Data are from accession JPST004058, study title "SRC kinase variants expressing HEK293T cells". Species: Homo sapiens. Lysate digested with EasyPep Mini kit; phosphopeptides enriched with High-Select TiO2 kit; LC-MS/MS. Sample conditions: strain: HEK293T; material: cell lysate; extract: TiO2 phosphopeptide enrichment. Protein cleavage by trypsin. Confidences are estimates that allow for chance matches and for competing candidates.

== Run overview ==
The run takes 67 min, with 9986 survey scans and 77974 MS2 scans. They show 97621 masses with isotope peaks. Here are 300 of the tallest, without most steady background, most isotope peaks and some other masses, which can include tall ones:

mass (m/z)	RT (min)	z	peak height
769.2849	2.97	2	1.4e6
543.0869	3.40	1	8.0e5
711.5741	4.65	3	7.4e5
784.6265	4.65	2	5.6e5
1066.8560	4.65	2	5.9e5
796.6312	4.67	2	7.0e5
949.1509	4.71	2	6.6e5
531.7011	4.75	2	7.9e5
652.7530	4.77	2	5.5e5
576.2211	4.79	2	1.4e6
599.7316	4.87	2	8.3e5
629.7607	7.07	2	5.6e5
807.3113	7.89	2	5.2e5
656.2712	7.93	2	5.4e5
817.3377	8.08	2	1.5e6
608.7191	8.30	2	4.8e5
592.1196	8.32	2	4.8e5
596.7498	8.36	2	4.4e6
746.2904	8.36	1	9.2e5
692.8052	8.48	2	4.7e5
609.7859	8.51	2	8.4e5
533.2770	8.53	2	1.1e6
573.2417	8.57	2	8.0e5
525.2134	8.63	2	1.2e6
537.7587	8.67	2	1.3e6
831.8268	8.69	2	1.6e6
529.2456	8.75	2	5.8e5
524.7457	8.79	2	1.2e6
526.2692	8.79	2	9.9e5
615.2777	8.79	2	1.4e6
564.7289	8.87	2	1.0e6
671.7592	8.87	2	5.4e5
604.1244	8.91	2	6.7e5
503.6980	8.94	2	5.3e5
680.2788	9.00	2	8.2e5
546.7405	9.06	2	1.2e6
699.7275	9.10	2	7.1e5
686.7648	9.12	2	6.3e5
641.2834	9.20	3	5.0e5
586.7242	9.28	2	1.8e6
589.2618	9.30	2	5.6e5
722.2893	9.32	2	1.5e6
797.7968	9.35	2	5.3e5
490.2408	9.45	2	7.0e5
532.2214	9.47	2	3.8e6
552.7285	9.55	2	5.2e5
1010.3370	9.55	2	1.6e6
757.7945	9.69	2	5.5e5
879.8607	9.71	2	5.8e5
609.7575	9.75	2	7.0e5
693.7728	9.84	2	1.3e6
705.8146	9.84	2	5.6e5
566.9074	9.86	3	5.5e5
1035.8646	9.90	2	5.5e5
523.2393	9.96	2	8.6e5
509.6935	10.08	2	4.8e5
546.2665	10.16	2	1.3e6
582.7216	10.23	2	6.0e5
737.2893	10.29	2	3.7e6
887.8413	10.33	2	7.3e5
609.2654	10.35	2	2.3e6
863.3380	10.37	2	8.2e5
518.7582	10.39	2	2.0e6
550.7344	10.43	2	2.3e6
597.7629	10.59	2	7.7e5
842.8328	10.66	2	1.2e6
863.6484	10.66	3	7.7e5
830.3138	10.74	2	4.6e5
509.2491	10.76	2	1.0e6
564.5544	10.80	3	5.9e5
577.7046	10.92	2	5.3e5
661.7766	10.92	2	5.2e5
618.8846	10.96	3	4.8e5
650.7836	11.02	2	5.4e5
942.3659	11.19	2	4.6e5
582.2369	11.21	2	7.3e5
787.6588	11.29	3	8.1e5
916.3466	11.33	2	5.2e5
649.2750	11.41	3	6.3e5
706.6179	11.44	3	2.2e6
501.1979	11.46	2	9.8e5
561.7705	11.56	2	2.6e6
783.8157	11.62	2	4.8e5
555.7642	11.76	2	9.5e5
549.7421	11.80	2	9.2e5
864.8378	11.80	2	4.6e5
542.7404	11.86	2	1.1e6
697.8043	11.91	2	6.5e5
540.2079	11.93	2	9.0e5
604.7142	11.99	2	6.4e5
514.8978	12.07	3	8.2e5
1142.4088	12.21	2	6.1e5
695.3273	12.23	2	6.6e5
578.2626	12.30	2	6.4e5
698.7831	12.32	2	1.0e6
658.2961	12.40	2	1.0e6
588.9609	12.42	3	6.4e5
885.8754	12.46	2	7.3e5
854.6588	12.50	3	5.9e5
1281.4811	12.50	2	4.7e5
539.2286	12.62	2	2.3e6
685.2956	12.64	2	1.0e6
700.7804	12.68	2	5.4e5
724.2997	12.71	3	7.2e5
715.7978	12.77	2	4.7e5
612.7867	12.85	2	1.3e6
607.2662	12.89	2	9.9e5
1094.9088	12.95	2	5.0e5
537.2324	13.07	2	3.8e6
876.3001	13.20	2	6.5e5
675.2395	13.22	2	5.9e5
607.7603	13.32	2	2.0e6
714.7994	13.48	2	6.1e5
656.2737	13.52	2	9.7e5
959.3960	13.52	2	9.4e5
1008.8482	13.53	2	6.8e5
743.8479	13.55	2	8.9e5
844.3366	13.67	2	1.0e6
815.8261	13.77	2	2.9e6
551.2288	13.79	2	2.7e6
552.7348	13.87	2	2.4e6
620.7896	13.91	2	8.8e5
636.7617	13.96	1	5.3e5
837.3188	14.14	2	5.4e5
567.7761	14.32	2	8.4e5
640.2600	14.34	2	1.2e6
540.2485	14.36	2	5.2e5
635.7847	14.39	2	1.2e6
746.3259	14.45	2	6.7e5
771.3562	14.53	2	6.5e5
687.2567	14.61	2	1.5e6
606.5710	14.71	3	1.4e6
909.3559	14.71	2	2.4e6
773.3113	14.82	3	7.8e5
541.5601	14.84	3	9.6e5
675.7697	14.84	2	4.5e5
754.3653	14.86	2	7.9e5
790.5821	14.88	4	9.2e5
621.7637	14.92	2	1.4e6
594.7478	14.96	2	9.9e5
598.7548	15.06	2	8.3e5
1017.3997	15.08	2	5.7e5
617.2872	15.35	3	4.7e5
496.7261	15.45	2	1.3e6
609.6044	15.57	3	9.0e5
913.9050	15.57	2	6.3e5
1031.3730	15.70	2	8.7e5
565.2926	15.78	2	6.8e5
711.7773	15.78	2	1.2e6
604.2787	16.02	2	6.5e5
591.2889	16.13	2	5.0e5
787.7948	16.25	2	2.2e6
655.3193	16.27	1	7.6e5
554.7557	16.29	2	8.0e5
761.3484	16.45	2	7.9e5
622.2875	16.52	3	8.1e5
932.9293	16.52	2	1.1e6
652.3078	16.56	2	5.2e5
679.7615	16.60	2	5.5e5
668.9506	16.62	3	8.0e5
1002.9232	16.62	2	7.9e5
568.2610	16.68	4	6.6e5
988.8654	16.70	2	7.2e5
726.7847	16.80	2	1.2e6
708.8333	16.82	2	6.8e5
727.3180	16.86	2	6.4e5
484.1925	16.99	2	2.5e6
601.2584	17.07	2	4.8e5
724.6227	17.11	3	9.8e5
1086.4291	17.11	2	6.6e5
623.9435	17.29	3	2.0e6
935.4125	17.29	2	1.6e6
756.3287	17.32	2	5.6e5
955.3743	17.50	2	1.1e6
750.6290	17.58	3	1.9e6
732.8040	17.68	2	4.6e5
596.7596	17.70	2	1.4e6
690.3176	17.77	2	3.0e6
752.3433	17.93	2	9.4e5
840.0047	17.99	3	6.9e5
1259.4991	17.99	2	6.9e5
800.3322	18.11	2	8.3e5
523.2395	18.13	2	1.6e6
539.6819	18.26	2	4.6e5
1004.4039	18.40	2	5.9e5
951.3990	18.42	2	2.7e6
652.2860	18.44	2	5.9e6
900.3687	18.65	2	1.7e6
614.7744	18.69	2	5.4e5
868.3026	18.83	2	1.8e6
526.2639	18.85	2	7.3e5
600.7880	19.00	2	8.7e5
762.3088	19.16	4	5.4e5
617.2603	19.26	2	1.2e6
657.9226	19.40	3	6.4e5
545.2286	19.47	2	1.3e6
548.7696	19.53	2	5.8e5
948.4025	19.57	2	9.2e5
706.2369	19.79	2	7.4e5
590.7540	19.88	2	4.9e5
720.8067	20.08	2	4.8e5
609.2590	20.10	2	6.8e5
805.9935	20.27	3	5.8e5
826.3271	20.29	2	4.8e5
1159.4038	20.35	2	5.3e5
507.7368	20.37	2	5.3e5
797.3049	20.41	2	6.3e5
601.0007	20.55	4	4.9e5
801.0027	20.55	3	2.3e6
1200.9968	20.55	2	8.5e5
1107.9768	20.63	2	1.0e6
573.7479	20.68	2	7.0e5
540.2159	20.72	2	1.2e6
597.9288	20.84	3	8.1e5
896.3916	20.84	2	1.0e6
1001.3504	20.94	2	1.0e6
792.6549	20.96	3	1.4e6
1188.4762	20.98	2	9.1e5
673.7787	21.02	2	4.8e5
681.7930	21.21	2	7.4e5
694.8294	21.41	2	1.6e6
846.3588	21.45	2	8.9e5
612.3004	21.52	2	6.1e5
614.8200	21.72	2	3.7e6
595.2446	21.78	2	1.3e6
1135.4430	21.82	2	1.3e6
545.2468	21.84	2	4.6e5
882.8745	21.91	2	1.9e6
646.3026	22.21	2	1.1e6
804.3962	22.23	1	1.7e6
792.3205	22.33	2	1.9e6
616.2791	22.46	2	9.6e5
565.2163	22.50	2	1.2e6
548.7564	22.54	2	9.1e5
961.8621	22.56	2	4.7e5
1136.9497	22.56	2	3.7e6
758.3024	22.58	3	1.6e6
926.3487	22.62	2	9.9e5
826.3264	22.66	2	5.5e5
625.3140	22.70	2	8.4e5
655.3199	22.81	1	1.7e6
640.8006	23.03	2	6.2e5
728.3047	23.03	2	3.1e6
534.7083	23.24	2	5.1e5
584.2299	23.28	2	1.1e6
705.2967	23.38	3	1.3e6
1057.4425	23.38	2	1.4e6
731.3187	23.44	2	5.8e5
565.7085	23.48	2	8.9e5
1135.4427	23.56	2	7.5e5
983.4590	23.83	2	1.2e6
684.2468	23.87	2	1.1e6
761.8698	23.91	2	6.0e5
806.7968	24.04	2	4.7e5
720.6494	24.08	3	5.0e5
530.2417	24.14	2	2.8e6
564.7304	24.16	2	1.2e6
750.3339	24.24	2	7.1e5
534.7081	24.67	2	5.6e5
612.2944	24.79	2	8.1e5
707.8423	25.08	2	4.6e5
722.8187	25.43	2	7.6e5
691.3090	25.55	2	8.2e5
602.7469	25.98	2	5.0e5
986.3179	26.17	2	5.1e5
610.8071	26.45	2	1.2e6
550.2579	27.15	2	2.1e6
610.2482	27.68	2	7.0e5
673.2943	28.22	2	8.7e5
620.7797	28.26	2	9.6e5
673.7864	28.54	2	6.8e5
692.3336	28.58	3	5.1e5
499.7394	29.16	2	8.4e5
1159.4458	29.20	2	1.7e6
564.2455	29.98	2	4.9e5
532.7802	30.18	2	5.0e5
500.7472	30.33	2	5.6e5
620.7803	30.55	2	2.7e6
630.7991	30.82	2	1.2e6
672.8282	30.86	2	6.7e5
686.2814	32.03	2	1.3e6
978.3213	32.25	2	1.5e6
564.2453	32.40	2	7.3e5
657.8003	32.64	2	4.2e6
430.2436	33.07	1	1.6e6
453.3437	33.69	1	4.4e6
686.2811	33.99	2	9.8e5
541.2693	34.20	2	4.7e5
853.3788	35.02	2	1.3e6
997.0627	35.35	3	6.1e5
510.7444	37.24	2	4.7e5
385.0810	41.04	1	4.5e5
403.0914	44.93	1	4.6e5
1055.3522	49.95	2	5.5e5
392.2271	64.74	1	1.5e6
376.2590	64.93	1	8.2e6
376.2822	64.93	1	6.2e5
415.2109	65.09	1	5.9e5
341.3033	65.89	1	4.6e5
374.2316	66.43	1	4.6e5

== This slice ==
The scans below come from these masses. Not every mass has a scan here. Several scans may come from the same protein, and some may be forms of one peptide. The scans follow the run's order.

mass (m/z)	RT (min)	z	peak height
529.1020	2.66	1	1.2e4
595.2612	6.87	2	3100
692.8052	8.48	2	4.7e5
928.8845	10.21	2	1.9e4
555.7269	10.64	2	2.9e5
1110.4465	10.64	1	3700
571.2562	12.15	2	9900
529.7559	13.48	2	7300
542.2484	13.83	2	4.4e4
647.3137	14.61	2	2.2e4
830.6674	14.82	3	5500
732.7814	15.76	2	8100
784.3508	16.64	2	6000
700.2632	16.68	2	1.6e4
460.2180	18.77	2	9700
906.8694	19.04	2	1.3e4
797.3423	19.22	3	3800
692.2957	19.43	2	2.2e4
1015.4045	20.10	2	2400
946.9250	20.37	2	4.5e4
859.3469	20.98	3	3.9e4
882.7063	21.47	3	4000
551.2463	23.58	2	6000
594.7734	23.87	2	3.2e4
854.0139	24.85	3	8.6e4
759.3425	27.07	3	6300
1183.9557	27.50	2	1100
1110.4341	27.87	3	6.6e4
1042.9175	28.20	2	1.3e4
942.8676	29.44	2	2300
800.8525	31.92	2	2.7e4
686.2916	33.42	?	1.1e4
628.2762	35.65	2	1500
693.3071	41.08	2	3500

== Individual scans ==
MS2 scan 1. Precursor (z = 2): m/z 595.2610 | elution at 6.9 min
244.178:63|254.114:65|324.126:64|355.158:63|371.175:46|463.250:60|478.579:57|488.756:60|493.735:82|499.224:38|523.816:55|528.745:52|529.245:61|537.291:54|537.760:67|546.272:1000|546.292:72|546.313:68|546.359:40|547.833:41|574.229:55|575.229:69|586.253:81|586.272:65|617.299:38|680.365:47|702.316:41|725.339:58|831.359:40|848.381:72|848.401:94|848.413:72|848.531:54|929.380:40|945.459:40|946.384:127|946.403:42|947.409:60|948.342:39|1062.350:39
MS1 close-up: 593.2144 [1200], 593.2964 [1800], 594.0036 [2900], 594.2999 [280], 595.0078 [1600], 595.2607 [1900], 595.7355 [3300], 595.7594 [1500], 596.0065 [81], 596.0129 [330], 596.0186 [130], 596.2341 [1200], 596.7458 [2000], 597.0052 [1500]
Peak assignments: 488.756 y8-98(2+) | 528.745 y8-18(2+) | 529.245 y8-18(2+) 13C | 546.272 precursor-98(2+) | 574.229 y4 | 586.253 precursor-18(2+) | 702.316 y5 | 831.359 y6 | 848.381 b7-98 | 848.413 y7-98 | 929.380 y7-17 | 946.384 y7
Best candidate: DKDEKYS(+79.97)PK
Confidence in the match: 95%
Could also be: nothing close
Source protein: AT-rich interactive domain-containing protein 4B (ARID4B, Q4LE39)

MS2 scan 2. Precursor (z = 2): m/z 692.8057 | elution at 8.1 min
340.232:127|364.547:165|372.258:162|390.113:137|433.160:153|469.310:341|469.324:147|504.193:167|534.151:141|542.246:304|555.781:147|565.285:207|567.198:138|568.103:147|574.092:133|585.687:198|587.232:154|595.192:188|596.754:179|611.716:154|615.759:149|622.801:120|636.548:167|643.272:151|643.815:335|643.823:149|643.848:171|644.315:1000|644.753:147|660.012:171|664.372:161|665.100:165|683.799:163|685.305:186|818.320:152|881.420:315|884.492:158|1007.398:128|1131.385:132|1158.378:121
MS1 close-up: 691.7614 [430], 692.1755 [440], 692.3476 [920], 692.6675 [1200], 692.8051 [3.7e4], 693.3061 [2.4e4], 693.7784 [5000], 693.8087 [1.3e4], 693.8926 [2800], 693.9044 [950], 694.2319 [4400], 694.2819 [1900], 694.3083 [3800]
Peak assignments: 372.258 y3 | 469.310 y4 | 504.193 b5 | 587.232 b6-18 | 643.815 precursor-98(2+) | 683.799 precursor-18(2+) | 818.320 b9-98 | 881.420 y8 | 884.492 y9-98
Best candidate: ASEDTTSGS(+79.97)PPKK
Confidence in the match: 75%
Could also be: ASEDTTS(+79.97)GSPPKK (10%); ASEDTT(+79.97)SGSPPKK (5%)
Source protein: Apoptosis inhibitor 5 (API5, Q9BZZ5)

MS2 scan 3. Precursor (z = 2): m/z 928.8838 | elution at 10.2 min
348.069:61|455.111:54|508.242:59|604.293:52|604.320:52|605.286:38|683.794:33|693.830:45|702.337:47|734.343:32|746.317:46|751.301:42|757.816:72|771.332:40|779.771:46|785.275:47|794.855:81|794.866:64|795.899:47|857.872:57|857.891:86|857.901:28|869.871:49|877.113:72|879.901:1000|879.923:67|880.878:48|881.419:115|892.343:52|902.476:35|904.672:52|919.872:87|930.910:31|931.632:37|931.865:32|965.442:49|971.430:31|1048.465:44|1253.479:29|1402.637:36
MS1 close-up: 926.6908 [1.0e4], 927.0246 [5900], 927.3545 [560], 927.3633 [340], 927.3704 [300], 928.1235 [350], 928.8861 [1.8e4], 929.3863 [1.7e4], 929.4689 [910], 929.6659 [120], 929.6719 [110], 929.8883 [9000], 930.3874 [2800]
Peak assignments: 455.111 b4 | 604.293 y6 | 785.275 b7 | 794.855 y15(2+) | 879.901 precursor-98(2+) | 919.872 precursor-18(2+) | 971.430 y9 | 1253.479 b11 | 1402.637 y13
Best candidate: TS(+79.97)GETTQTHTEPTGDSK
Confidence in the match: 60%
Could also be: T(+79.97)SGETTQTHTEPTGDSK (30%)
Source protein: Proliferation marker protein Ki-67 (MKI67, P46013)

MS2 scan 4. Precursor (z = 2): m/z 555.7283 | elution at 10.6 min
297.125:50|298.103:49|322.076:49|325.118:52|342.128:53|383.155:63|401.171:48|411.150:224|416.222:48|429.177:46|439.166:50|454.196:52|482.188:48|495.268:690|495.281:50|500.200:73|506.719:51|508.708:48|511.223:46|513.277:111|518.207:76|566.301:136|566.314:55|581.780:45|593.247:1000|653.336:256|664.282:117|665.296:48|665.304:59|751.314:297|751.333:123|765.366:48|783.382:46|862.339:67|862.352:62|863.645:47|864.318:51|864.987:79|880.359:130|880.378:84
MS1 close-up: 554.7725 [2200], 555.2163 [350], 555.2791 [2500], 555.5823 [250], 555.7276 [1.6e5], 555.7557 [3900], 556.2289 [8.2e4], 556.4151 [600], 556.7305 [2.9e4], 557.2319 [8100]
Peak assignments: 297.125 y5(2+) | 342.128 b3-18 | 439.166 y3 | 495.268 y5-98 | 500.200 b5-18 | 518.207 b5 | 566.301 y6-98 | 593.247 y5 | 653.336 y7-98 | 664.282 y6 | 751.314 y7 | 862.352 y8-18 | 880.359 y8
Best candidate: ETESAPGS(+79.97)PR
Confidence in the match: 99%
Could also be: nothing close
Source protein: La-related protein 1 (LARP1, Q6PKG0)

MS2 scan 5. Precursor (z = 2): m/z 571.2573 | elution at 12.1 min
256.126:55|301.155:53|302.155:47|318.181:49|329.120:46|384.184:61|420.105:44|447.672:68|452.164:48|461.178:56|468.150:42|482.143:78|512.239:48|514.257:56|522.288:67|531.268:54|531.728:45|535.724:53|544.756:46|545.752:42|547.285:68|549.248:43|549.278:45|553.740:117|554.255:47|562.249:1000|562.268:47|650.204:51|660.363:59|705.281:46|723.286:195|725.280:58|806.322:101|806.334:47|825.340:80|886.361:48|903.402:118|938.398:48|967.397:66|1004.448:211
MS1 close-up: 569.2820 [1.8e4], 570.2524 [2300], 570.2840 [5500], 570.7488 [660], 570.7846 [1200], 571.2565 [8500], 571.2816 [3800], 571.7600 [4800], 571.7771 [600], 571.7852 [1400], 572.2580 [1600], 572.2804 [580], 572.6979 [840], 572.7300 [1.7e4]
Peak assignments: 301.155 y3-17 | 318.181 y3 | 461.178 b7-17(2+) | 482.143 b3 | 547.285 y5 | 562.249 precursor-18(2+) | 660.363 y6 | 705.281 b5-18 | 723.286 b5 | 806.322 b6-18 | 886.361 y7-17 | 903.402 y7 | 1004.448 y8
Best candidate: HTY(+79.97)LQTNGK
Confidence in the match: 99%
Could also be: nothing close
Source protein: Sentrin-specific protease 6 (SENP6, Q9GZR1)

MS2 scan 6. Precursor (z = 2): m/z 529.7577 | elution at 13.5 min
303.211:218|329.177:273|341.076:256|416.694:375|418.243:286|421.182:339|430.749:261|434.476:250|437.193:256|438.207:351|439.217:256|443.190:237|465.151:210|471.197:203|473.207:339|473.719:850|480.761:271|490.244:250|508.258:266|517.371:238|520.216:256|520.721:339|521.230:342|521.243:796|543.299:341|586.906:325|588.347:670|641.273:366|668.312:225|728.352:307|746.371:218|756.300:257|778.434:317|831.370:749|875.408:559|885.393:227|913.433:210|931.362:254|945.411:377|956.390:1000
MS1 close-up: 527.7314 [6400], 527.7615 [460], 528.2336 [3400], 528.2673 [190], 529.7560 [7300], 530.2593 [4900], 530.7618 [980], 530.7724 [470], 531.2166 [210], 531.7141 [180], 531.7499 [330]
Peak assignments: 303.211 y2 | 418.243 y3 | 473.207 y7(2+) | 480.761 precursor-98(2+) | 521.243 precursor-17(2+) | 588.347 y5 | 641.273 b5 | 756.300 b6 | 831.370 y6 | 945.411 y7
Best candidate: LNY(+79.97)AVDKR
Confidence in the match: 99%
Could also be: nothing close
Source protein: ESF1 homolog (ESF1, Q9H501)

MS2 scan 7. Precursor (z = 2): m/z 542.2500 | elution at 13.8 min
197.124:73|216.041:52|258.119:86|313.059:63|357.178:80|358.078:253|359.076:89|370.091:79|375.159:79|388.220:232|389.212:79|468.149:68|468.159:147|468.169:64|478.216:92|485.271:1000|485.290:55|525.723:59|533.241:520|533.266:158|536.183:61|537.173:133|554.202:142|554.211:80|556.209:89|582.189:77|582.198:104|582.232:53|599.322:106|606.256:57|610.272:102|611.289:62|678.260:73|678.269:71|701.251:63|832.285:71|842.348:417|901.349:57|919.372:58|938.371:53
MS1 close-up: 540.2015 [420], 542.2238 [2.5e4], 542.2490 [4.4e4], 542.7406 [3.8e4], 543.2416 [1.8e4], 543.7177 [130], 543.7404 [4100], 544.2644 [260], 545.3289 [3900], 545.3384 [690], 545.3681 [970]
Peak assignments: 216.041 imm. Y(ph) | 358.078 internal Y(+79.97)N | 388.220 y4 | 468.149 b3-17 | 478.216 y8(2+) | 485.271 y5 | 533.241 precursor-18(2+) | 582.198 b4-17 | 599.322 y6 | 678.269 b5-18 | 842.348 y7 | 919.372 b8-18
Best candidate: QIY(+79.97)NPPSGK
Confidence in the match: 99%
Could also be: nothing close
Source protein: Apoptosis inhibitor 5 (API5, Q9BZZ5)

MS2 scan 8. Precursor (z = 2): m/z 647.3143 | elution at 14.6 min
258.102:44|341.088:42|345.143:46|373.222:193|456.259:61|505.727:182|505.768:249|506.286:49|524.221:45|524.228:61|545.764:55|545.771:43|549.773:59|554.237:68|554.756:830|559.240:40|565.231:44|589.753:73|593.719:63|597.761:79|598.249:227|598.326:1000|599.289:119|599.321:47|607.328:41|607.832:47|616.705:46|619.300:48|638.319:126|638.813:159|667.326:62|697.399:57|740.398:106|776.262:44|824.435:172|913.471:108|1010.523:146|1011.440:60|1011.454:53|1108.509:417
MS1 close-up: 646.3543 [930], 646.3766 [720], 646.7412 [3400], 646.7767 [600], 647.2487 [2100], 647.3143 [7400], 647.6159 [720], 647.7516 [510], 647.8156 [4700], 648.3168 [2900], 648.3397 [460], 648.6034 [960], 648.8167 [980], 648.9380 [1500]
Peak assignments: 345.143 internal SEQ | 373.222 y3 | 456.259 y4-98 | 505.768 y9-98(2+) | 554.237 y4 | 554.756 y9(2+) | 598.326 precursor-98(2+) | 638.319 precursor-18(2+) | 638.813 precursor-17(2+) | 667.326 y5 | 697.399 y6-98 | 740.398 b7 | 913.471 y8-98 | 1010.523 y9-98 | 1011.454 y8 | 1108.509 y9
Best candidate: GKPSEQLT(+79.97)PTR
Confidence in the match: 98%
Could also be: nothing close
Source protein: Genetic suppressor element 1 (GSE1, Q14687)

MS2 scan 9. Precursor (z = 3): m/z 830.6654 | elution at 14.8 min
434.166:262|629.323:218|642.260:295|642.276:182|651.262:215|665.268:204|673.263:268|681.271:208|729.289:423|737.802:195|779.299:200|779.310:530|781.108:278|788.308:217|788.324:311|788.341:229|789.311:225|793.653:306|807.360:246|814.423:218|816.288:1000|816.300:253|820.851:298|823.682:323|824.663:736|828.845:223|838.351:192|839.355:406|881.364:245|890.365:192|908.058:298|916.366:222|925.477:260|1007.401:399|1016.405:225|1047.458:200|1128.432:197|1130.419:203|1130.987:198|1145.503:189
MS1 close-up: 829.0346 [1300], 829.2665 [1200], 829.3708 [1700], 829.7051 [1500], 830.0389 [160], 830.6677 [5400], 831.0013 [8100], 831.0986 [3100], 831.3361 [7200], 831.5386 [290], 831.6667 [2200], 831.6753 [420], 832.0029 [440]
Peak assignments: 642.260 b6 | 673.263 b13(2+) | 681.271 y12(2+) | 737.802 b14(2+) | 779.310 b15-18(2+) | 788.308 b15(2+) | 789.311 y14(2+) | 816.288 y7 | 824.663 precursor-18(3+) | 828.845 b16-18(2+) | 881.364 b17(2+) | 1016.405 y9 | 1047.458 y10-98 | 1128.432 y10-17
Best candidate: THC(+57.02)AATPSSSEDTETVSNSS(+79.97)EGR
Confidence in the match: 40%
Could also be: THC(+57.02)AATPSSSEDTETVSNS(+79.97)SEGR (30%); THC(+57.02)AATPSSSEDTETVS(+79.97)NSSEGR (20%)
Source protein: Autophagy-related protein 13 (ATG13, O75143)

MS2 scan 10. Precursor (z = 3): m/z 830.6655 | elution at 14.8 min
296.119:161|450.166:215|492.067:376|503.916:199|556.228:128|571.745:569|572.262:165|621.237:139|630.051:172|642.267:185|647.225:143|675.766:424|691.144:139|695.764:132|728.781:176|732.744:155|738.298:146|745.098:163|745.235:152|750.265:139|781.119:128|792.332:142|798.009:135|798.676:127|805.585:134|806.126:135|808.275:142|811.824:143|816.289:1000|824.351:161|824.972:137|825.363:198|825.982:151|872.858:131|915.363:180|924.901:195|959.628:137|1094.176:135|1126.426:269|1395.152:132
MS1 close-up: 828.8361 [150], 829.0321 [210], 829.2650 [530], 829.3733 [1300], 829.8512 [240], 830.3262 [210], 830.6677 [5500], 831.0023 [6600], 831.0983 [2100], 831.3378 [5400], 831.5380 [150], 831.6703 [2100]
Peak assignments: 556.228 b11-18(2+) | 642.267 b6 | 728.781 b14-18(2+) | 798.009 precursor-98(3+) | 816.289 y7 | 824.972 precursor-17(3+) | 915.363 y8 | 1126.426 y21(2+)
Best candidate: THC(+57.02)AATPSSSEDTETVSNS(+79.97)SEGR
Confidence in the match: 25%
Could also be: THC(+57.02)AATPSSSEDTETVSNSS(+79.97)EGR (25%); THC(+57.02)AATPSSSEDTETVS(+79.97)NSSEGR (10%); something else (40%)
Source protein: Autophagy-related protein 13 (ATG13, O75143), if the peptide is right

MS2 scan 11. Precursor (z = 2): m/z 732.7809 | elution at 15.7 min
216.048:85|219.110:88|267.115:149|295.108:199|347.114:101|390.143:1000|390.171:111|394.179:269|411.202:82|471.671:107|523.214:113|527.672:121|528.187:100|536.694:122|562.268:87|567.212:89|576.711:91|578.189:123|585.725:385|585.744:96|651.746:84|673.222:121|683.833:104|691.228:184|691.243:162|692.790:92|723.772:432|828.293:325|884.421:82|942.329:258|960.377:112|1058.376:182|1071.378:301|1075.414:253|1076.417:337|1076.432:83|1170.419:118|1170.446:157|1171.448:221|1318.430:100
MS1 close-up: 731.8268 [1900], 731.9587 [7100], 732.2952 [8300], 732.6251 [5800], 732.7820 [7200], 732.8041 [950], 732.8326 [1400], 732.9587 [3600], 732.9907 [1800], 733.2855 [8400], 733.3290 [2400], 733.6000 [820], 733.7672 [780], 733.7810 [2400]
Peak assignments: 267.115 a2 | 295.108 b2 | 390.143 y2 | 394.179 b3 | 471.671 y7(2+) | 523.214 b4 | 527.672 y8-17(2+) | 576.711 y9-18(2+) | 585.725 y9(2+) | 673.222 y5-18 | 691.228 y5 | 723.772 precursor-18(2+) | 828.293 y6 | 942.329 y7 | 960.377 b8 | 1058.376 b9-17 | 1071.378 y8 | 1075.414 b9 | 1076.417 b9 13C | 1170.446 y9 | 1171.448 y9 13C | 1318.430 b10
Best candidate: YMVENHGEDY(+79.97)K
Confidence in the match: 99%
Could also be: nothing close
Source protein: Nucleolar protein 16 (NOP16, Q9Y3C1)

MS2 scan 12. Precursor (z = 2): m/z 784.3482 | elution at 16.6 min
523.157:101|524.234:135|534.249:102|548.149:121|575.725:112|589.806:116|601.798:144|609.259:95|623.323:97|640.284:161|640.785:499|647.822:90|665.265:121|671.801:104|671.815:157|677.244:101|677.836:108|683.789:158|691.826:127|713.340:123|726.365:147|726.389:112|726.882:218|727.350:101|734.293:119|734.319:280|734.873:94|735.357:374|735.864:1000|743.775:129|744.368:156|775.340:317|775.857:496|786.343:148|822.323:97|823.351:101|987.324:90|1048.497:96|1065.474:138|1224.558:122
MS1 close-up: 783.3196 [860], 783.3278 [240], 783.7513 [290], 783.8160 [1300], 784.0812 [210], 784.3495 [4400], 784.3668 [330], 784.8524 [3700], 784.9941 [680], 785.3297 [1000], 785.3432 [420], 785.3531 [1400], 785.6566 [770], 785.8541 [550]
Peak assignments: 524.234 y9-18(2+) | 575.725 b9(2+) | 640.284 b5 | 640.785 y11(2+) | 735.357 precursor-98(2+) | 775.340 precursor-18(2+) | 823.351 b7-98 | 1065.474 y9
Best candidate: WTSQHS(+79.97)NTQTLGK
Confidence in the match: 60%
Could also be: WTSQHSNT(+79.97)QTLGK (15%); WTSQHSNTQT(+79.97)LGK (15%)
Source protein: La-related protein 1 (LARP1, Q6PKG0)

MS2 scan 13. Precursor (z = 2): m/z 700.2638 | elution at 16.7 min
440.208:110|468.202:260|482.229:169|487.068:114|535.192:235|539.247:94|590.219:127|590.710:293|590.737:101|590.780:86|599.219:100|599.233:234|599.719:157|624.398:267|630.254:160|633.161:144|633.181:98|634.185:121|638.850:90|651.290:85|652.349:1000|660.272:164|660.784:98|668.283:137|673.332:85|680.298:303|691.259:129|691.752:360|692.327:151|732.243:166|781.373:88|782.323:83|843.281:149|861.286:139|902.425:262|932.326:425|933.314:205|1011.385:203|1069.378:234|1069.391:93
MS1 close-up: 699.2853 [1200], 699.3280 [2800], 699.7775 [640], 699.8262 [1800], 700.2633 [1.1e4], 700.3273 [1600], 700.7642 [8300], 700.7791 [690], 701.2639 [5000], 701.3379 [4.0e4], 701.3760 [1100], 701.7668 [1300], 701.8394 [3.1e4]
Peak assignments: 440.208 a4 | 468.202 b4 | 535.192 y7(2+) | 539.247 b5 | 590.219 y8-18(2+) | 590.710 y8-17(2+) | 599.219 y8(2+) | 633.181 y3 | 668.283 b6 | 691.259 precursor-18(2+) | 691.752 precursor-17(2+) | 732.243 y4 | 843.281 y5-18 | 861.286 y5 | 932.326 y6 | 1069.378 y7
Best candidate: AMQHAEVY(+79.97)Y(+79.97)K
Confidence in the match: 99%
Could also be: nothing close
Source protein: Protein PBDC1 (PBDC1, Q9BVG4)

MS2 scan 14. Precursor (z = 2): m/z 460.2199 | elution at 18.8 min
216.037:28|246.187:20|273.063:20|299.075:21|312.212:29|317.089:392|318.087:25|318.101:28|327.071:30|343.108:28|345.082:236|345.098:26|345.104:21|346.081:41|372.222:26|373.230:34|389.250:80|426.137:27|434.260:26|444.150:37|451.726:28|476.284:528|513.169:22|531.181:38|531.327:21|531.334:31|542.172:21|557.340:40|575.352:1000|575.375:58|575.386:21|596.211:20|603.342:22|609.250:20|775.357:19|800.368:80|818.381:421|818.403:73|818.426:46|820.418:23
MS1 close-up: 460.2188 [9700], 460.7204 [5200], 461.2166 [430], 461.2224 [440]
Peak assignments: 317.089 a2 | 327.071 b2-18 | 343.108 internal Y(+79.97)V | 345.082 b2 | 372.222 y3-17 | 389.250 y3 | 426.137 b3-18 | 444.150 b3 | 476.284 y4 | 513.169 b4-18 | 531.181 b4 | 557.340 y5-18 | 575.352 y5 | 800.368 y6-18 | 818.381 y6
Best candidate: TY(+79.97)VSTIR
Confidence in the match: 99%
Could also be: nothing close
Source protein: E3 ubiquitin-protein ligase RLIM (RLIM, Q9NVW2)

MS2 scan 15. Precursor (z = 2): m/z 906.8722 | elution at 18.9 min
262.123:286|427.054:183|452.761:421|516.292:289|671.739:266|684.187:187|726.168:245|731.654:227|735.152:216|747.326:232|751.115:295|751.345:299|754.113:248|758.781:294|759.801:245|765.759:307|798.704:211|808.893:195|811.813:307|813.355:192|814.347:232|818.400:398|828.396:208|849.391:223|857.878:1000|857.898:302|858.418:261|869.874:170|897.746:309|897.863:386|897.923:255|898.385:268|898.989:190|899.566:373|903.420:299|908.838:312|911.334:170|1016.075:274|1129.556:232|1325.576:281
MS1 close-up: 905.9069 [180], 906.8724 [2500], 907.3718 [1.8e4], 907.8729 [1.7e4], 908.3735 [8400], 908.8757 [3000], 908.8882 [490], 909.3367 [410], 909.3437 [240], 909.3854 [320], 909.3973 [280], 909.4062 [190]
Peak assignments: 516.292 y10-98(2+) | 684.187 b7 | 751.345 y14(2+) | 813.355 b9-98 | 857.878 precursor-98(2+) | 897.863 precursor-18(2+) | 911.334 b9 | 1129.556 y10
Best candidate: SGS(+79.97)DAGEARPPTPAS(+79.97)PR
Confidence in the match: 35%
Could also be: S(+79.97)GSDAGEARPPTPAS(+79.97)PR (15%); SGS(+79.97)DAGEARPPT(+79.97)PASPR (5%); something else (45%)
Source protein: Signal-induced proliferation-associated protein 1 (SIPA1, Q96FS4), if the peptide is right

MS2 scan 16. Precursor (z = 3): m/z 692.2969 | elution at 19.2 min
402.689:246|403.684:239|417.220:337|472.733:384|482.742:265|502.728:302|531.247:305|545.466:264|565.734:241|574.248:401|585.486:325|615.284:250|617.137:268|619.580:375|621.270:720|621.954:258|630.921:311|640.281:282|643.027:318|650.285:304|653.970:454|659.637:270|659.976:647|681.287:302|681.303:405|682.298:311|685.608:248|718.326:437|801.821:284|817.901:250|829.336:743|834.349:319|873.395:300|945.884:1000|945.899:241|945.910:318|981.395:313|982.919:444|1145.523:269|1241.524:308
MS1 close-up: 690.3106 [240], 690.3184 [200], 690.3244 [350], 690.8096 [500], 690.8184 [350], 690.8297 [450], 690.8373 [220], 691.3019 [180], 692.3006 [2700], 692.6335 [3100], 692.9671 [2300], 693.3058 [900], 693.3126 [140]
Peak assignments: 417.220 b8-98(2+) | 565.734 b10-17(2+) | 574.248 b10(2+) | 621.270 y11(2+) | 630.921 y16(3+) | 659.637 precursor-98(3+) | 681.287 b12(2+) | 718.326 y13(2+) | 801.821 y14(2+) | 829.336 y7 | 834.349 b7 | 945.884 y16(2+) | 981.395 y17(2+) | 1241.524 y11
Best candidate: IAC(+57.02)KS(+79.97)PPPESVDT(+79.97)PTSTK
Confidence in the match: 60%
Could also be: IAC(+57.02)KS(+79.97)PPPESVDTPT(+79.97)STK (15%); IAC(+57.02)KS(+79.97)PPPESVDTPTS(+79.97)TK (15%); IAC(+57.02)KS(+79.97)PPPESVDTPTST(+79.97)K (5%)
Source protein: Proliferation marker protein Ki-67 (MKI67, P46013)

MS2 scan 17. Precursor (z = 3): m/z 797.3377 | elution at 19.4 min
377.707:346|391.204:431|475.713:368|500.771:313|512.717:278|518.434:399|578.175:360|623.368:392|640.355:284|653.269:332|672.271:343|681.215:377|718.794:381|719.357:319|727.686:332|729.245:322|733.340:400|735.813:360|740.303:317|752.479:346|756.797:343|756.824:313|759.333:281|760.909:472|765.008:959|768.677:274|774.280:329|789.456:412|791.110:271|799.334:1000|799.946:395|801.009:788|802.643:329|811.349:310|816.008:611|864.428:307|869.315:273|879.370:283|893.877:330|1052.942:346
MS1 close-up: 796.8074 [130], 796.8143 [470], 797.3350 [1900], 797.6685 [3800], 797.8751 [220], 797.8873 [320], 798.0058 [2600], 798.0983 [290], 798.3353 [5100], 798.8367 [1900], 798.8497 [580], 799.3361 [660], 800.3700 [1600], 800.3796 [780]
Peak assignments: 653.269 b5 | 740.303 b13(2+) | 756.797 y15(2+)
Best candidate: RESIS(+79.97)PQPADSAC(+57.02)SS(+79.97)PAPSTGK
Confidence in the match: 25%
Could also be: RESIS(+79.97)PQPADSAC(+57.02)S(+79.97)SPAPSTGK (10%); RESIS(+79.97)PQPADSAC(+57.02)SSPAPS(+79.97)TGK (5%); something else (60%)
Source protein: Sentrin-specific protease 6 (SENP6, Q9GZR1), if the peptide is right

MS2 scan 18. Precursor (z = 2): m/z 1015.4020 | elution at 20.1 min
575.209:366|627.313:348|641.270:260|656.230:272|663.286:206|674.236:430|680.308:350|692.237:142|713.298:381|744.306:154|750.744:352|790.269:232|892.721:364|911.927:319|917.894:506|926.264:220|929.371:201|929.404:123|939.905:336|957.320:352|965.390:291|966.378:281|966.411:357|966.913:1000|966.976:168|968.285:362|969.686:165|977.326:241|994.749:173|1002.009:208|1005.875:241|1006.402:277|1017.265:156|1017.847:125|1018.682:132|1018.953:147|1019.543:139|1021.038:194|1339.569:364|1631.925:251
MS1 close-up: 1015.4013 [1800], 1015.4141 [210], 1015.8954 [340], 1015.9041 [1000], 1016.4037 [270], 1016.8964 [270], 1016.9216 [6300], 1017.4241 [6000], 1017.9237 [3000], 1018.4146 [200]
Peak assignments: 641.270 y5 | 674.236 b6-18 | 692.237 b6 | 713.298 y13(2+) | 966.411 precursor-98(2+) | 1006.402 precursor-18(2+)
Best candidate: MPC(+57.02)ESSPPESADTPTS(+79.97)TR
Confidence in the match: 25%
Could also be: MPC(+57.02)ESSPPESADTPT(+79.97)STR (10%); MPC(+57.02)ESSPPESADTPTST(+79.97)R (10%); MPC(+57.02)ESSPPESADT(+79.97)PTSTR (10%); something else (45%)
Source protein: Proliferation marker protein Ki-67 (MKI67, P46013), if the peptide is right

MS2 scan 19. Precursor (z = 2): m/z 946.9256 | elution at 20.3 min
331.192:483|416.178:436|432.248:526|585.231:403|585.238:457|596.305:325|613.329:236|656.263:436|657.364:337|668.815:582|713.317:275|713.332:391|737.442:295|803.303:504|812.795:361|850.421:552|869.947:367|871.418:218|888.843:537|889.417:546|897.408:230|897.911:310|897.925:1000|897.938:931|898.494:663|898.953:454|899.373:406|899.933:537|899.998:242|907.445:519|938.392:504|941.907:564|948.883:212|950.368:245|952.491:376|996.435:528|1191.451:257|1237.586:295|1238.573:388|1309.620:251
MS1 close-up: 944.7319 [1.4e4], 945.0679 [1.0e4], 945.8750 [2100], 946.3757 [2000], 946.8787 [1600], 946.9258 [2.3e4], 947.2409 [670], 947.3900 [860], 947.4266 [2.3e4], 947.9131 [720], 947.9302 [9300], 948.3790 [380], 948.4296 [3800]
Peak assignments: -
Best candidate: none found

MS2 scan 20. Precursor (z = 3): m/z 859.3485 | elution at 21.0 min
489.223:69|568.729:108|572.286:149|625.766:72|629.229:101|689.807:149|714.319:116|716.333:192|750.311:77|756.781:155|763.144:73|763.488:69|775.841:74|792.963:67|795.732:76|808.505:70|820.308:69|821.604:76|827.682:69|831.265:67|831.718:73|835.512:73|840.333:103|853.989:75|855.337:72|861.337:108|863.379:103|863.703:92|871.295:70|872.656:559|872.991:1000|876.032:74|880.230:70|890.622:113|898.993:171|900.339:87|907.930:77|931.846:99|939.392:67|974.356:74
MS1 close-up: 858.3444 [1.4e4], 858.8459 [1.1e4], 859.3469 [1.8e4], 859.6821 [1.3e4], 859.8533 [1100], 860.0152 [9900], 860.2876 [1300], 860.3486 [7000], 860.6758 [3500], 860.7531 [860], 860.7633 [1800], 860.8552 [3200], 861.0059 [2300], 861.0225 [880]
Peak assignments: 489.223 y10(2+) | 572.286 y5 | 689.807 y14(2+) | 716.333 y7 | 756.781 b13(2+) | 974.356 b18(2+)
Best candidate: QDHPSSM(+15.99)GVY(+79.97)GQESGGFSGPGENR
Confidence in the match: 80%
Could also be: QDHPS(+79.97)SM(+15.99)GVYGQESGGFSGPGENR (5%); something else (15%)
Source protein: RNA-binding protein EWS (EWSR1, Q01844)

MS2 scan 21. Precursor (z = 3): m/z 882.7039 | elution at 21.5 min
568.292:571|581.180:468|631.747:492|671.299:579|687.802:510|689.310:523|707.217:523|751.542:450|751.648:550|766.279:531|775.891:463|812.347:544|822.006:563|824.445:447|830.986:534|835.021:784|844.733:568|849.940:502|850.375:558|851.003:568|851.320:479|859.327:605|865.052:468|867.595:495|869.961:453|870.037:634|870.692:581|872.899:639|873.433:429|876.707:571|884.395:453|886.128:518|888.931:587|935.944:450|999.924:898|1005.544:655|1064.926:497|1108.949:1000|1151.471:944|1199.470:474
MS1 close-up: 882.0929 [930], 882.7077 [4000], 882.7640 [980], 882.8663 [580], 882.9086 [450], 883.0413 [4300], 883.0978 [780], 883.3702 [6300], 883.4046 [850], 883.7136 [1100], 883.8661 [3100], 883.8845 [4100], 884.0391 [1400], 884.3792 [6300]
Peak assignments: -
Best candidate: no peptide assigned

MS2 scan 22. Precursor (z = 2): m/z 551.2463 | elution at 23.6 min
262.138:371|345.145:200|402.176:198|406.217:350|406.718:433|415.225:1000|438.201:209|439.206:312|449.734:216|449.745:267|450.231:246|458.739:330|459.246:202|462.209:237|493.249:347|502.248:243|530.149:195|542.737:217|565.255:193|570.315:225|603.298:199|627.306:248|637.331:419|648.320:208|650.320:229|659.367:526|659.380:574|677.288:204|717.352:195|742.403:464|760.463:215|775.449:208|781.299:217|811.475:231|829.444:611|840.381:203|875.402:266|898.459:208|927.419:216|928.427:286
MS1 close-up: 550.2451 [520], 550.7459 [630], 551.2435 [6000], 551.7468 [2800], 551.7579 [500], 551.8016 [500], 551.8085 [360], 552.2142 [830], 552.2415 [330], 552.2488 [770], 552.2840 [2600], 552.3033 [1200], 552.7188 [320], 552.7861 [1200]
Peak assignments: 262.138 y2 | 345.145 b4-98 | 415.225 y8-98(2+) | 458.739 y9-98(2+) | 502.248 precursor-98(2+) | 542.737 precursor-17(2+) | 659.367 y6 | 742.403 y7-98 | 829.444 y8-98 | 840.381 y7 | 927.419 y8
Best candidate: SSST(+79.97)GNLLDK
Confidence in the match: 90%
Could also be: SSS(+79.97)TGNLLDK (10%)
Source protein: BAR/IMD domain-containing adapter protein 2 (BAIAP2, Q9UQB8)

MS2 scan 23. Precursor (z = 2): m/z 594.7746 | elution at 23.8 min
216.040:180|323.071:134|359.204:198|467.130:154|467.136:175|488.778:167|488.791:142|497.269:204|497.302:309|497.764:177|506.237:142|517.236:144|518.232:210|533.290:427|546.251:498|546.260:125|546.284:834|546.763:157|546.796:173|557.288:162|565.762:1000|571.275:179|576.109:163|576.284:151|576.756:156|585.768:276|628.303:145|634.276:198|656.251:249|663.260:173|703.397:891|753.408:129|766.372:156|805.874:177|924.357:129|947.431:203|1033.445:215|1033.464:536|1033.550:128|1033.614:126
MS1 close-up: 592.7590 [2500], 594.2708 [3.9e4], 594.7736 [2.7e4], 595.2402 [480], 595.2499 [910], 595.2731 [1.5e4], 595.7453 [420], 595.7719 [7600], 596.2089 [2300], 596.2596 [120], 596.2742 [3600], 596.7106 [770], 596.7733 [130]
Peak assignments: 467.130 b4-18 | 517.236 y9(2+) | 533.290 y5 | 565.762 y10(2+) | 585.768 precursor-17(2+) | 703.397 y7 | 924.357 b9-18 | 1033.464 y9
Best candidate: GPSY(+79.97)GLSAEVK via the M+1 peak
Confidence in the match: 50%
Could also be: something else (50%)
Source protein: Calponin-3 (CNN3, Q15417) (or a close relative), if the peptide is right

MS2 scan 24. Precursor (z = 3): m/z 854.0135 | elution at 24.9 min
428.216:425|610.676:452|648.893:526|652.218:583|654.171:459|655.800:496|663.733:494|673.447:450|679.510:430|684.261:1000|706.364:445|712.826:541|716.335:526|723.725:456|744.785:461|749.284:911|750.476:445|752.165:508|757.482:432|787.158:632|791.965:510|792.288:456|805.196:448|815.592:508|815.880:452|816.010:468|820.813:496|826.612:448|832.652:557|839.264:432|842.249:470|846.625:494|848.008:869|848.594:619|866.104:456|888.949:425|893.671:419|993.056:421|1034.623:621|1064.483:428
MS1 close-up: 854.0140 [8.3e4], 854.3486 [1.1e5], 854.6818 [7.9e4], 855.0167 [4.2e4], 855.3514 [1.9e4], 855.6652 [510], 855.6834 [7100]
Peak assignments: 684.261 b12(2+) | 716.335 y7 | 792.288 b14(2+) | 820.813 b15(2+) | 848.008 precursor-18(3+) | 1064.483 y11
Best candidate: QDHPSSMGVY(+79.97)GQESGGFSGPGENR
Confidence in the match: 60%
Could also be: something else (40%)
Source protein: RNA-binding protein EWS (EWSR1, Q01844), if the peptide is right

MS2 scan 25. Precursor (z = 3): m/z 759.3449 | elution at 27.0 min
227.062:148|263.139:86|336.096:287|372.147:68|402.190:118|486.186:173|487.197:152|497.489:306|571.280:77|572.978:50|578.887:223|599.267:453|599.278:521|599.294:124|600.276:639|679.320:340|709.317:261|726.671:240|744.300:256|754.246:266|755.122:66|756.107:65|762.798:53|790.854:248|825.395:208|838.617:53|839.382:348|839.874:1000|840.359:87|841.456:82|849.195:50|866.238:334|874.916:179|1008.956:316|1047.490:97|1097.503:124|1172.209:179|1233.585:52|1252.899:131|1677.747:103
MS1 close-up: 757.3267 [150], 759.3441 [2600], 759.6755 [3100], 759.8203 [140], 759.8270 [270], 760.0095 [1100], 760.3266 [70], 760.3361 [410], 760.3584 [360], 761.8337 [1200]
Peak assignments: 227.062 b2-17 | 336.096 internal PAS(+79.97) | 372.147 b3 | 486.186 b4 | 571.280 a5 | 599.278 b5 | 709.317 y14(2+) | 726.671 precursor-98(3+) | 790.854 y15(2+) | 825.395 y8 | 839.382 y16(2+) | 1677.747 y16
Best candidate: DQQNLPYGVTPAS(+79.97)PSGHSQGR
Confidence in the match: 60%
Could also be: DQQNLPYGVT(+79.97)PASPSGHSQGR (25%); something else (15%)
Source protein: Serine/threonine-protein kinase MARK2 (MARK2, Q7KZI7)

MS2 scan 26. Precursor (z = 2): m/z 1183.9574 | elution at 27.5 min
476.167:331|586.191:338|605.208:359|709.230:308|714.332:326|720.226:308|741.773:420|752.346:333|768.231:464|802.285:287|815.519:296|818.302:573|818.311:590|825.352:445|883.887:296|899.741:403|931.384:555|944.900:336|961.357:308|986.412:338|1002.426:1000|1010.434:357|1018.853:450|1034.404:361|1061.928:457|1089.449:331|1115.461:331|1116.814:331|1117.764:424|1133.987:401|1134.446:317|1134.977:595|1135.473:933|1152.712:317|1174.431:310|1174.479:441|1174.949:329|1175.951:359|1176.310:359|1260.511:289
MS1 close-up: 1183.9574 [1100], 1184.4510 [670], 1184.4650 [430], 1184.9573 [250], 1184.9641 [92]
Peak assignments: 586.191 b5-18 | 818.302 b7 | 931.384 b8 | 1002.426 b9 | 1061.928 y18(2+) | 1089.449 b10 | 1134.977 precursor-98(2+) | 1135.473 precursor-98(2+) 13C | 1174.949 precursor-18(2+) | 1260.511 b12
Best candidate: DEETEDVLASNGY(+79.97)ESDEQEK
Confidence in the match: 45%
Could also be: DEETEDVLASNGYES(+79.97)DEQEK (40%)
Source protein: Syndetin (VPS50, Q96JG6)

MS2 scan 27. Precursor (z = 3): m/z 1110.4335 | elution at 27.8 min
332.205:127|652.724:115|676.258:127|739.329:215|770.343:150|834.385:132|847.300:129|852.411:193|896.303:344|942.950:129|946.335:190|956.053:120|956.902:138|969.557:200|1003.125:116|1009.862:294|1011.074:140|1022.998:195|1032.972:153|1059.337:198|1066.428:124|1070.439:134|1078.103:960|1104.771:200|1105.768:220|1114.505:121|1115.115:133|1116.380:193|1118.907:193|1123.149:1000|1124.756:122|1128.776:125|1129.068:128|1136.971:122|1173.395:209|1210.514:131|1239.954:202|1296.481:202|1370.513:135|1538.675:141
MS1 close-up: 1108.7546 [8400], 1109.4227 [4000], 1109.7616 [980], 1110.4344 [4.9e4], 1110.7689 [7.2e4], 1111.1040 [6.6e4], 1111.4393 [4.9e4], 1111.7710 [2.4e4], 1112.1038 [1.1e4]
Peak assignments: 739.329 b7 | 834.385 b8-18 | 847.300 y15-98(2+) | 852.411 b8 | 896.303 y15(2+) | 1009.862 y17(2+) | 1104.771 precursor-17(3+) | 1116.380 y9 | 1173.395 y10 | 1210.514 b11 | 1538.675 b14
Best candidate: AEEPPSQLDQDTQVQDMDEGS(+79.97)DDEEEGQK
Confidence in the match: 90%
Could also be: nothing close
Source protein: Splicing factor 3A subunit 1 (SF3A1, Q15459)

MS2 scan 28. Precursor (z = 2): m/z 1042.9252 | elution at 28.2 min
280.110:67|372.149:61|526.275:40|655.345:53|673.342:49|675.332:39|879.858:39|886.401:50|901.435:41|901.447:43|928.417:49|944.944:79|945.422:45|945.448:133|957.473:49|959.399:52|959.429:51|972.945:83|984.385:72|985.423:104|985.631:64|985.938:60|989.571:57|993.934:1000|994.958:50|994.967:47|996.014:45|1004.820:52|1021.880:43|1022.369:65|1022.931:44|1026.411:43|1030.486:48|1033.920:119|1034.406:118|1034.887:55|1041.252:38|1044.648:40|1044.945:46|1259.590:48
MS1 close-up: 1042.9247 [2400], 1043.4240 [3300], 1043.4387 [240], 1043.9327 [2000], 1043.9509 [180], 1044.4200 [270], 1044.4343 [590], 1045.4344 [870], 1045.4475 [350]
Peak assignments: 526.275 y5-18 | 901.435 y8 | 959.429 y16(2+) | 993.934 precursor-98(2+) | 1033.920 precursor-18(2+) | 1034.406 precursor-17(2+) | 1259.590 y11
Best candidate: S(+79.97)RTS(+79.97)SFTEQLDEGTPNR
Confidence in the match: 15%
Could also be: S(+79.97)RTSS(+79.97)FTEQLDEGTPNR (15%); S(+79.97)RTSSFTEQLDEGT(+79.97)PNR (5%); S(+79.97)RT(+79.97)SSFTEQLDEGTPNR (5%); something else (60%)
Source protein: Golgin subfamily A member 4 (GOLGA4, Q13439), if the peptide is right

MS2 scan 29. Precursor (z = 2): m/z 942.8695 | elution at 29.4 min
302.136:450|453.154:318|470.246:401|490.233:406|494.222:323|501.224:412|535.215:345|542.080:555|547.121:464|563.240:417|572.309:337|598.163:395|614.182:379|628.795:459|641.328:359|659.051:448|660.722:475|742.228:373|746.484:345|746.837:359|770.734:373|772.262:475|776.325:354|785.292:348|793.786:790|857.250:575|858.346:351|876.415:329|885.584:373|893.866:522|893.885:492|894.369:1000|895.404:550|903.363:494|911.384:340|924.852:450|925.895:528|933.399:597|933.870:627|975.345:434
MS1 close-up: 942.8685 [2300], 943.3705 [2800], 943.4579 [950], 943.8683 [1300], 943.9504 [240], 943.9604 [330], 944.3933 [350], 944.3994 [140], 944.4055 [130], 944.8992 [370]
Peak assignments: 470.246 y3 | 494.222 b5 | 563.240 b6-18 | 893.885 precursor-98(2+) | 894.369 y6-17 | 911.384 y6 | 933.870 precursor-18(2+)
Best candidate: TGFSTSPES(+79.97)PY(+79.97)THWK
Confidence in the match: 25%
Could also be: TGFSTS(+79.97)PESPY(+79.97)THWK (20%); TGFSTS(+79.97)PESPYT(+79.97)HWK (5%); something else (50%)
Source protein: Protein arginine N-methyltransferase 1 (PRMT1, Q99873), if the peptide is right

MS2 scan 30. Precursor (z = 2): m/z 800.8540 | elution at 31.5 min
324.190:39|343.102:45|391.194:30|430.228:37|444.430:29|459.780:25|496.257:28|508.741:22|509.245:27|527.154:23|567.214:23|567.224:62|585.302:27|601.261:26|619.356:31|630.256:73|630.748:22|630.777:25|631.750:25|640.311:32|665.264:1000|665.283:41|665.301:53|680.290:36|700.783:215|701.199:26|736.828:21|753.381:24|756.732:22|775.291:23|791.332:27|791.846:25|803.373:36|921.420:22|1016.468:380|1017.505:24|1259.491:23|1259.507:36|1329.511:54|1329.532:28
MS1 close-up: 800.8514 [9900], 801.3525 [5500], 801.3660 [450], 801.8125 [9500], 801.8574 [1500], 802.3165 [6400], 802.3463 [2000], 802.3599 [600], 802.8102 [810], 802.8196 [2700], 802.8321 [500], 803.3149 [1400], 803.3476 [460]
Peak assignments: 324.190 b3-18 | 430.228 y4 | 508.741 y9(2+) | 509.245 y9(2+) 13C | 567.224 b4-18 | 630.256 y10(2+) | 791.846 precursor-18(2+) | 1016.468 y9 | 1259.491 y10
Best candidate: ELVY(+79.97)PPDYNPEGK
Confidence in the match: 90%
Could also be: nothing close
Source protein: X-ray repair cross-complementing protein 6 (XRCC6, P12956)

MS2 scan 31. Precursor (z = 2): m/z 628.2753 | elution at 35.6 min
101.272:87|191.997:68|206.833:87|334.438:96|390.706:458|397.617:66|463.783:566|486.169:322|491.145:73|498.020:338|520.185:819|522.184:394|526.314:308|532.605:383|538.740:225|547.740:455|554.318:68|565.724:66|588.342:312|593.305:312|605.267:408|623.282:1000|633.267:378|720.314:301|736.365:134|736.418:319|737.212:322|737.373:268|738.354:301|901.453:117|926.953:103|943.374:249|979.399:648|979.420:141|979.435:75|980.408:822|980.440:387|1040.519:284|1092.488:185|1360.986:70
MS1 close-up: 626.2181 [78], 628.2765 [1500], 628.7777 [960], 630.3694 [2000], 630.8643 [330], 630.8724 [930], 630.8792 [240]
Peak assignments: 520.185 b3 | 605.267 y5-18 | 623.282 y5 | 633.267 b4 | 720.314 b5 | 736.365 y6 | 979.399 y7 | 1092.488 y8
Best candidate: YLY(+79.97)LSTMER
Confidence in the match: 99%
Could also be: nothing close
Source protein: Cleavage and polyadenylation specificity factor subunit 1 (CPSF1, Q10570)

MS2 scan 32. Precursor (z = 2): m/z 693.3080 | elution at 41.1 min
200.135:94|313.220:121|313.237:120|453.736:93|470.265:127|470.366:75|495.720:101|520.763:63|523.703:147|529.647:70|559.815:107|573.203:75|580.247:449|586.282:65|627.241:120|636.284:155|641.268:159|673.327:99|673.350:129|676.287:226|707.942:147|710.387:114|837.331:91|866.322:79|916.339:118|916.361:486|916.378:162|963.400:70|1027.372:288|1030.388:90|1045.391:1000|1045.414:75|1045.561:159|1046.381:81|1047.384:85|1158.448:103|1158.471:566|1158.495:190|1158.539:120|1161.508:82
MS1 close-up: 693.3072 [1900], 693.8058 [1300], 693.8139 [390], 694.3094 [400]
Peak assignments: 313.220 a3 | 470.265 b4 | 586.282 y4 | 636.284 y9(2+) | 673.327 y5 | 916.339 y6 | 963.400 b7 | 1027.372 y7-18 | 1045.391 y7 | 1158.471 y8
Best candidate: NLLEY(+79.97)SYFEK
Confidence in the match: 95%
Could also be: nothing close
Source protein: Zinc finger protein 738 (ZNF738, Q8NE65)

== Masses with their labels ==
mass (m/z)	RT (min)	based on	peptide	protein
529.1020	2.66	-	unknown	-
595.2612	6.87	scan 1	DKDEKYS(+79.97)PK	ARID4B
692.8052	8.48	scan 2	ASEDTTSGS(+79.97)PPKK (site uncertain)	API5
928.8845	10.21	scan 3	TS(+79.97)GETTQTHTEPTGDSK (site uncertain)	MKI67
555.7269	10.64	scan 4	ETESAPGS(+79.97)PR	LARP1
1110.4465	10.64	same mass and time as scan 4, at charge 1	ETESAPGS(+79.97)PR	LARP1
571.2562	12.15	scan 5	HTY(+79.97)LQTNGK	SENP6
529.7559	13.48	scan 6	LNY(+79.97)AVDKR	ESF1
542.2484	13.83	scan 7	QIY(+79.97)NPPSGK	API5
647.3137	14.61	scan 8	GKPSEQLT(+79.97)PTR	GSE1
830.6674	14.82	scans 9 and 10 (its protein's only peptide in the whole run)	THC(+57.02)AATPSSSEDTETVSNSS(+79.97)EGR (site uncertain)	ATG13 (rests on one peptide)
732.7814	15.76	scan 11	YMVENHGEDY(+79.97)K	NOP16
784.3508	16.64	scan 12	WTSQHS(+79.97)NTQTLGK (site uncertain)	LARP1
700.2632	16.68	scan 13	AMQHAEVY(+79.97)Y(+79.97)K	PBDC1
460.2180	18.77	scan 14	TY(+79.97)VSTIR	RLIM
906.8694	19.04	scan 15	SGS(+79.97)DAGEARPPTPAS(+79.97)PR (only a guess)	SIPA1, if the peptide is right
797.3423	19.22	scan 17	RESIS(+79.97)PQPADSAC(+57.02)SS(+79.97)PAPSTGK (only a guess)	SENP6, if the peptide is right
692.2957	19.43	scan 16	IAC(+57.02)KS(+79.97)PPPESVDT(+79.97)PTSTK (site uncertain)	MKI67
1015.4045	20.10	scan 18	MPC(+57.02)ESSPPESADTPTS(+79.97)TR (only a guess)	MKI67, if the peptide is right
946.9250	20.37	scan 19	unknown	-
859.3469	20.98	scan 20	QDHPSSM(+15.99)GVY(+79.97)GQESGGFSGPGENR (site uncertain)	EWSR1
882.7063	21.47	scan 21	unknown	-
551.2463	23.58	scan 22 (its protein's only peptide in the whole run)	SSST(+79.97)GNLLDK (site uncertain)	BAIAP2 (rests on one peptide)
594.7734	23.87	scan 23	GPSY(+79.97)GLSAEVK via the M+1 peak (uncertain)	CNN3 (or a close relative), if the peptide is right
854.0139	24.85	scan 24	QDHPSSMGVY(+79.97)GQESGGFSGPGENR (uncertain)	EWSR1, if the peptide is right
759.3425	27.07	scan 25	DQQNLPYGVTPAS(+79.97)PSGHSQGR (site uncertain)	MARK2
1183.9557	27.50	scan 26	DEETEDVLASNGY(+79.97)ESDEQEK (site uncertain)	VPS50
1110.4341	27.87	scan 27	AEEPPSQLDQDTQVQDMDEGS(+79.97)DDEEEGQK	SF3A1
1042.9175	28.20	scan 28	S(+79.97)RTS(+79.97)SFTEQLDEGTPNR (only a guess)	GOLGA4, if the peptide is right
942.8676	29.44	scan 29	TGFSTSPES(+79.97)PY(+79.97)THWK (only a guess)	PRMT1, if the peptide is right
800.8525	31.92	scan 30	ELVY(+79.97)PPDYNPEGK	XRCC6
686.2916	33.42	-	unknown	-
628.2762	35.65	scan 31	YLY(+79.97)LSTMER	CPSF1
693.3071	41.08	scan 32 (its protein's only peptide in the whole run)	NLLEY(+79.97)SYFEK	ZNF738 (rests on one peptide)

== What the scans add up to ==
- Scans 2 and 7: 2 peptides of Apoptosis inhibitor 5 (API5, Q9BZZ5). These scans cover residues 456-468 and 479-487 of its 524 residues.
- Scans 3 and 16: 2 peptides of Proliferation marker protein Ki-67 (MKI67, P46013). These scans cover residues 1127-1144 and 2504-2520 of its 3256 residues. Scan 18 may belong here too.
- Scans 4 and 12: 2 peptides of La-related protein 1 (LARP1, Q6PKG0). These scans cover residues 514-523 and 1084-1096 of its 1096 residues.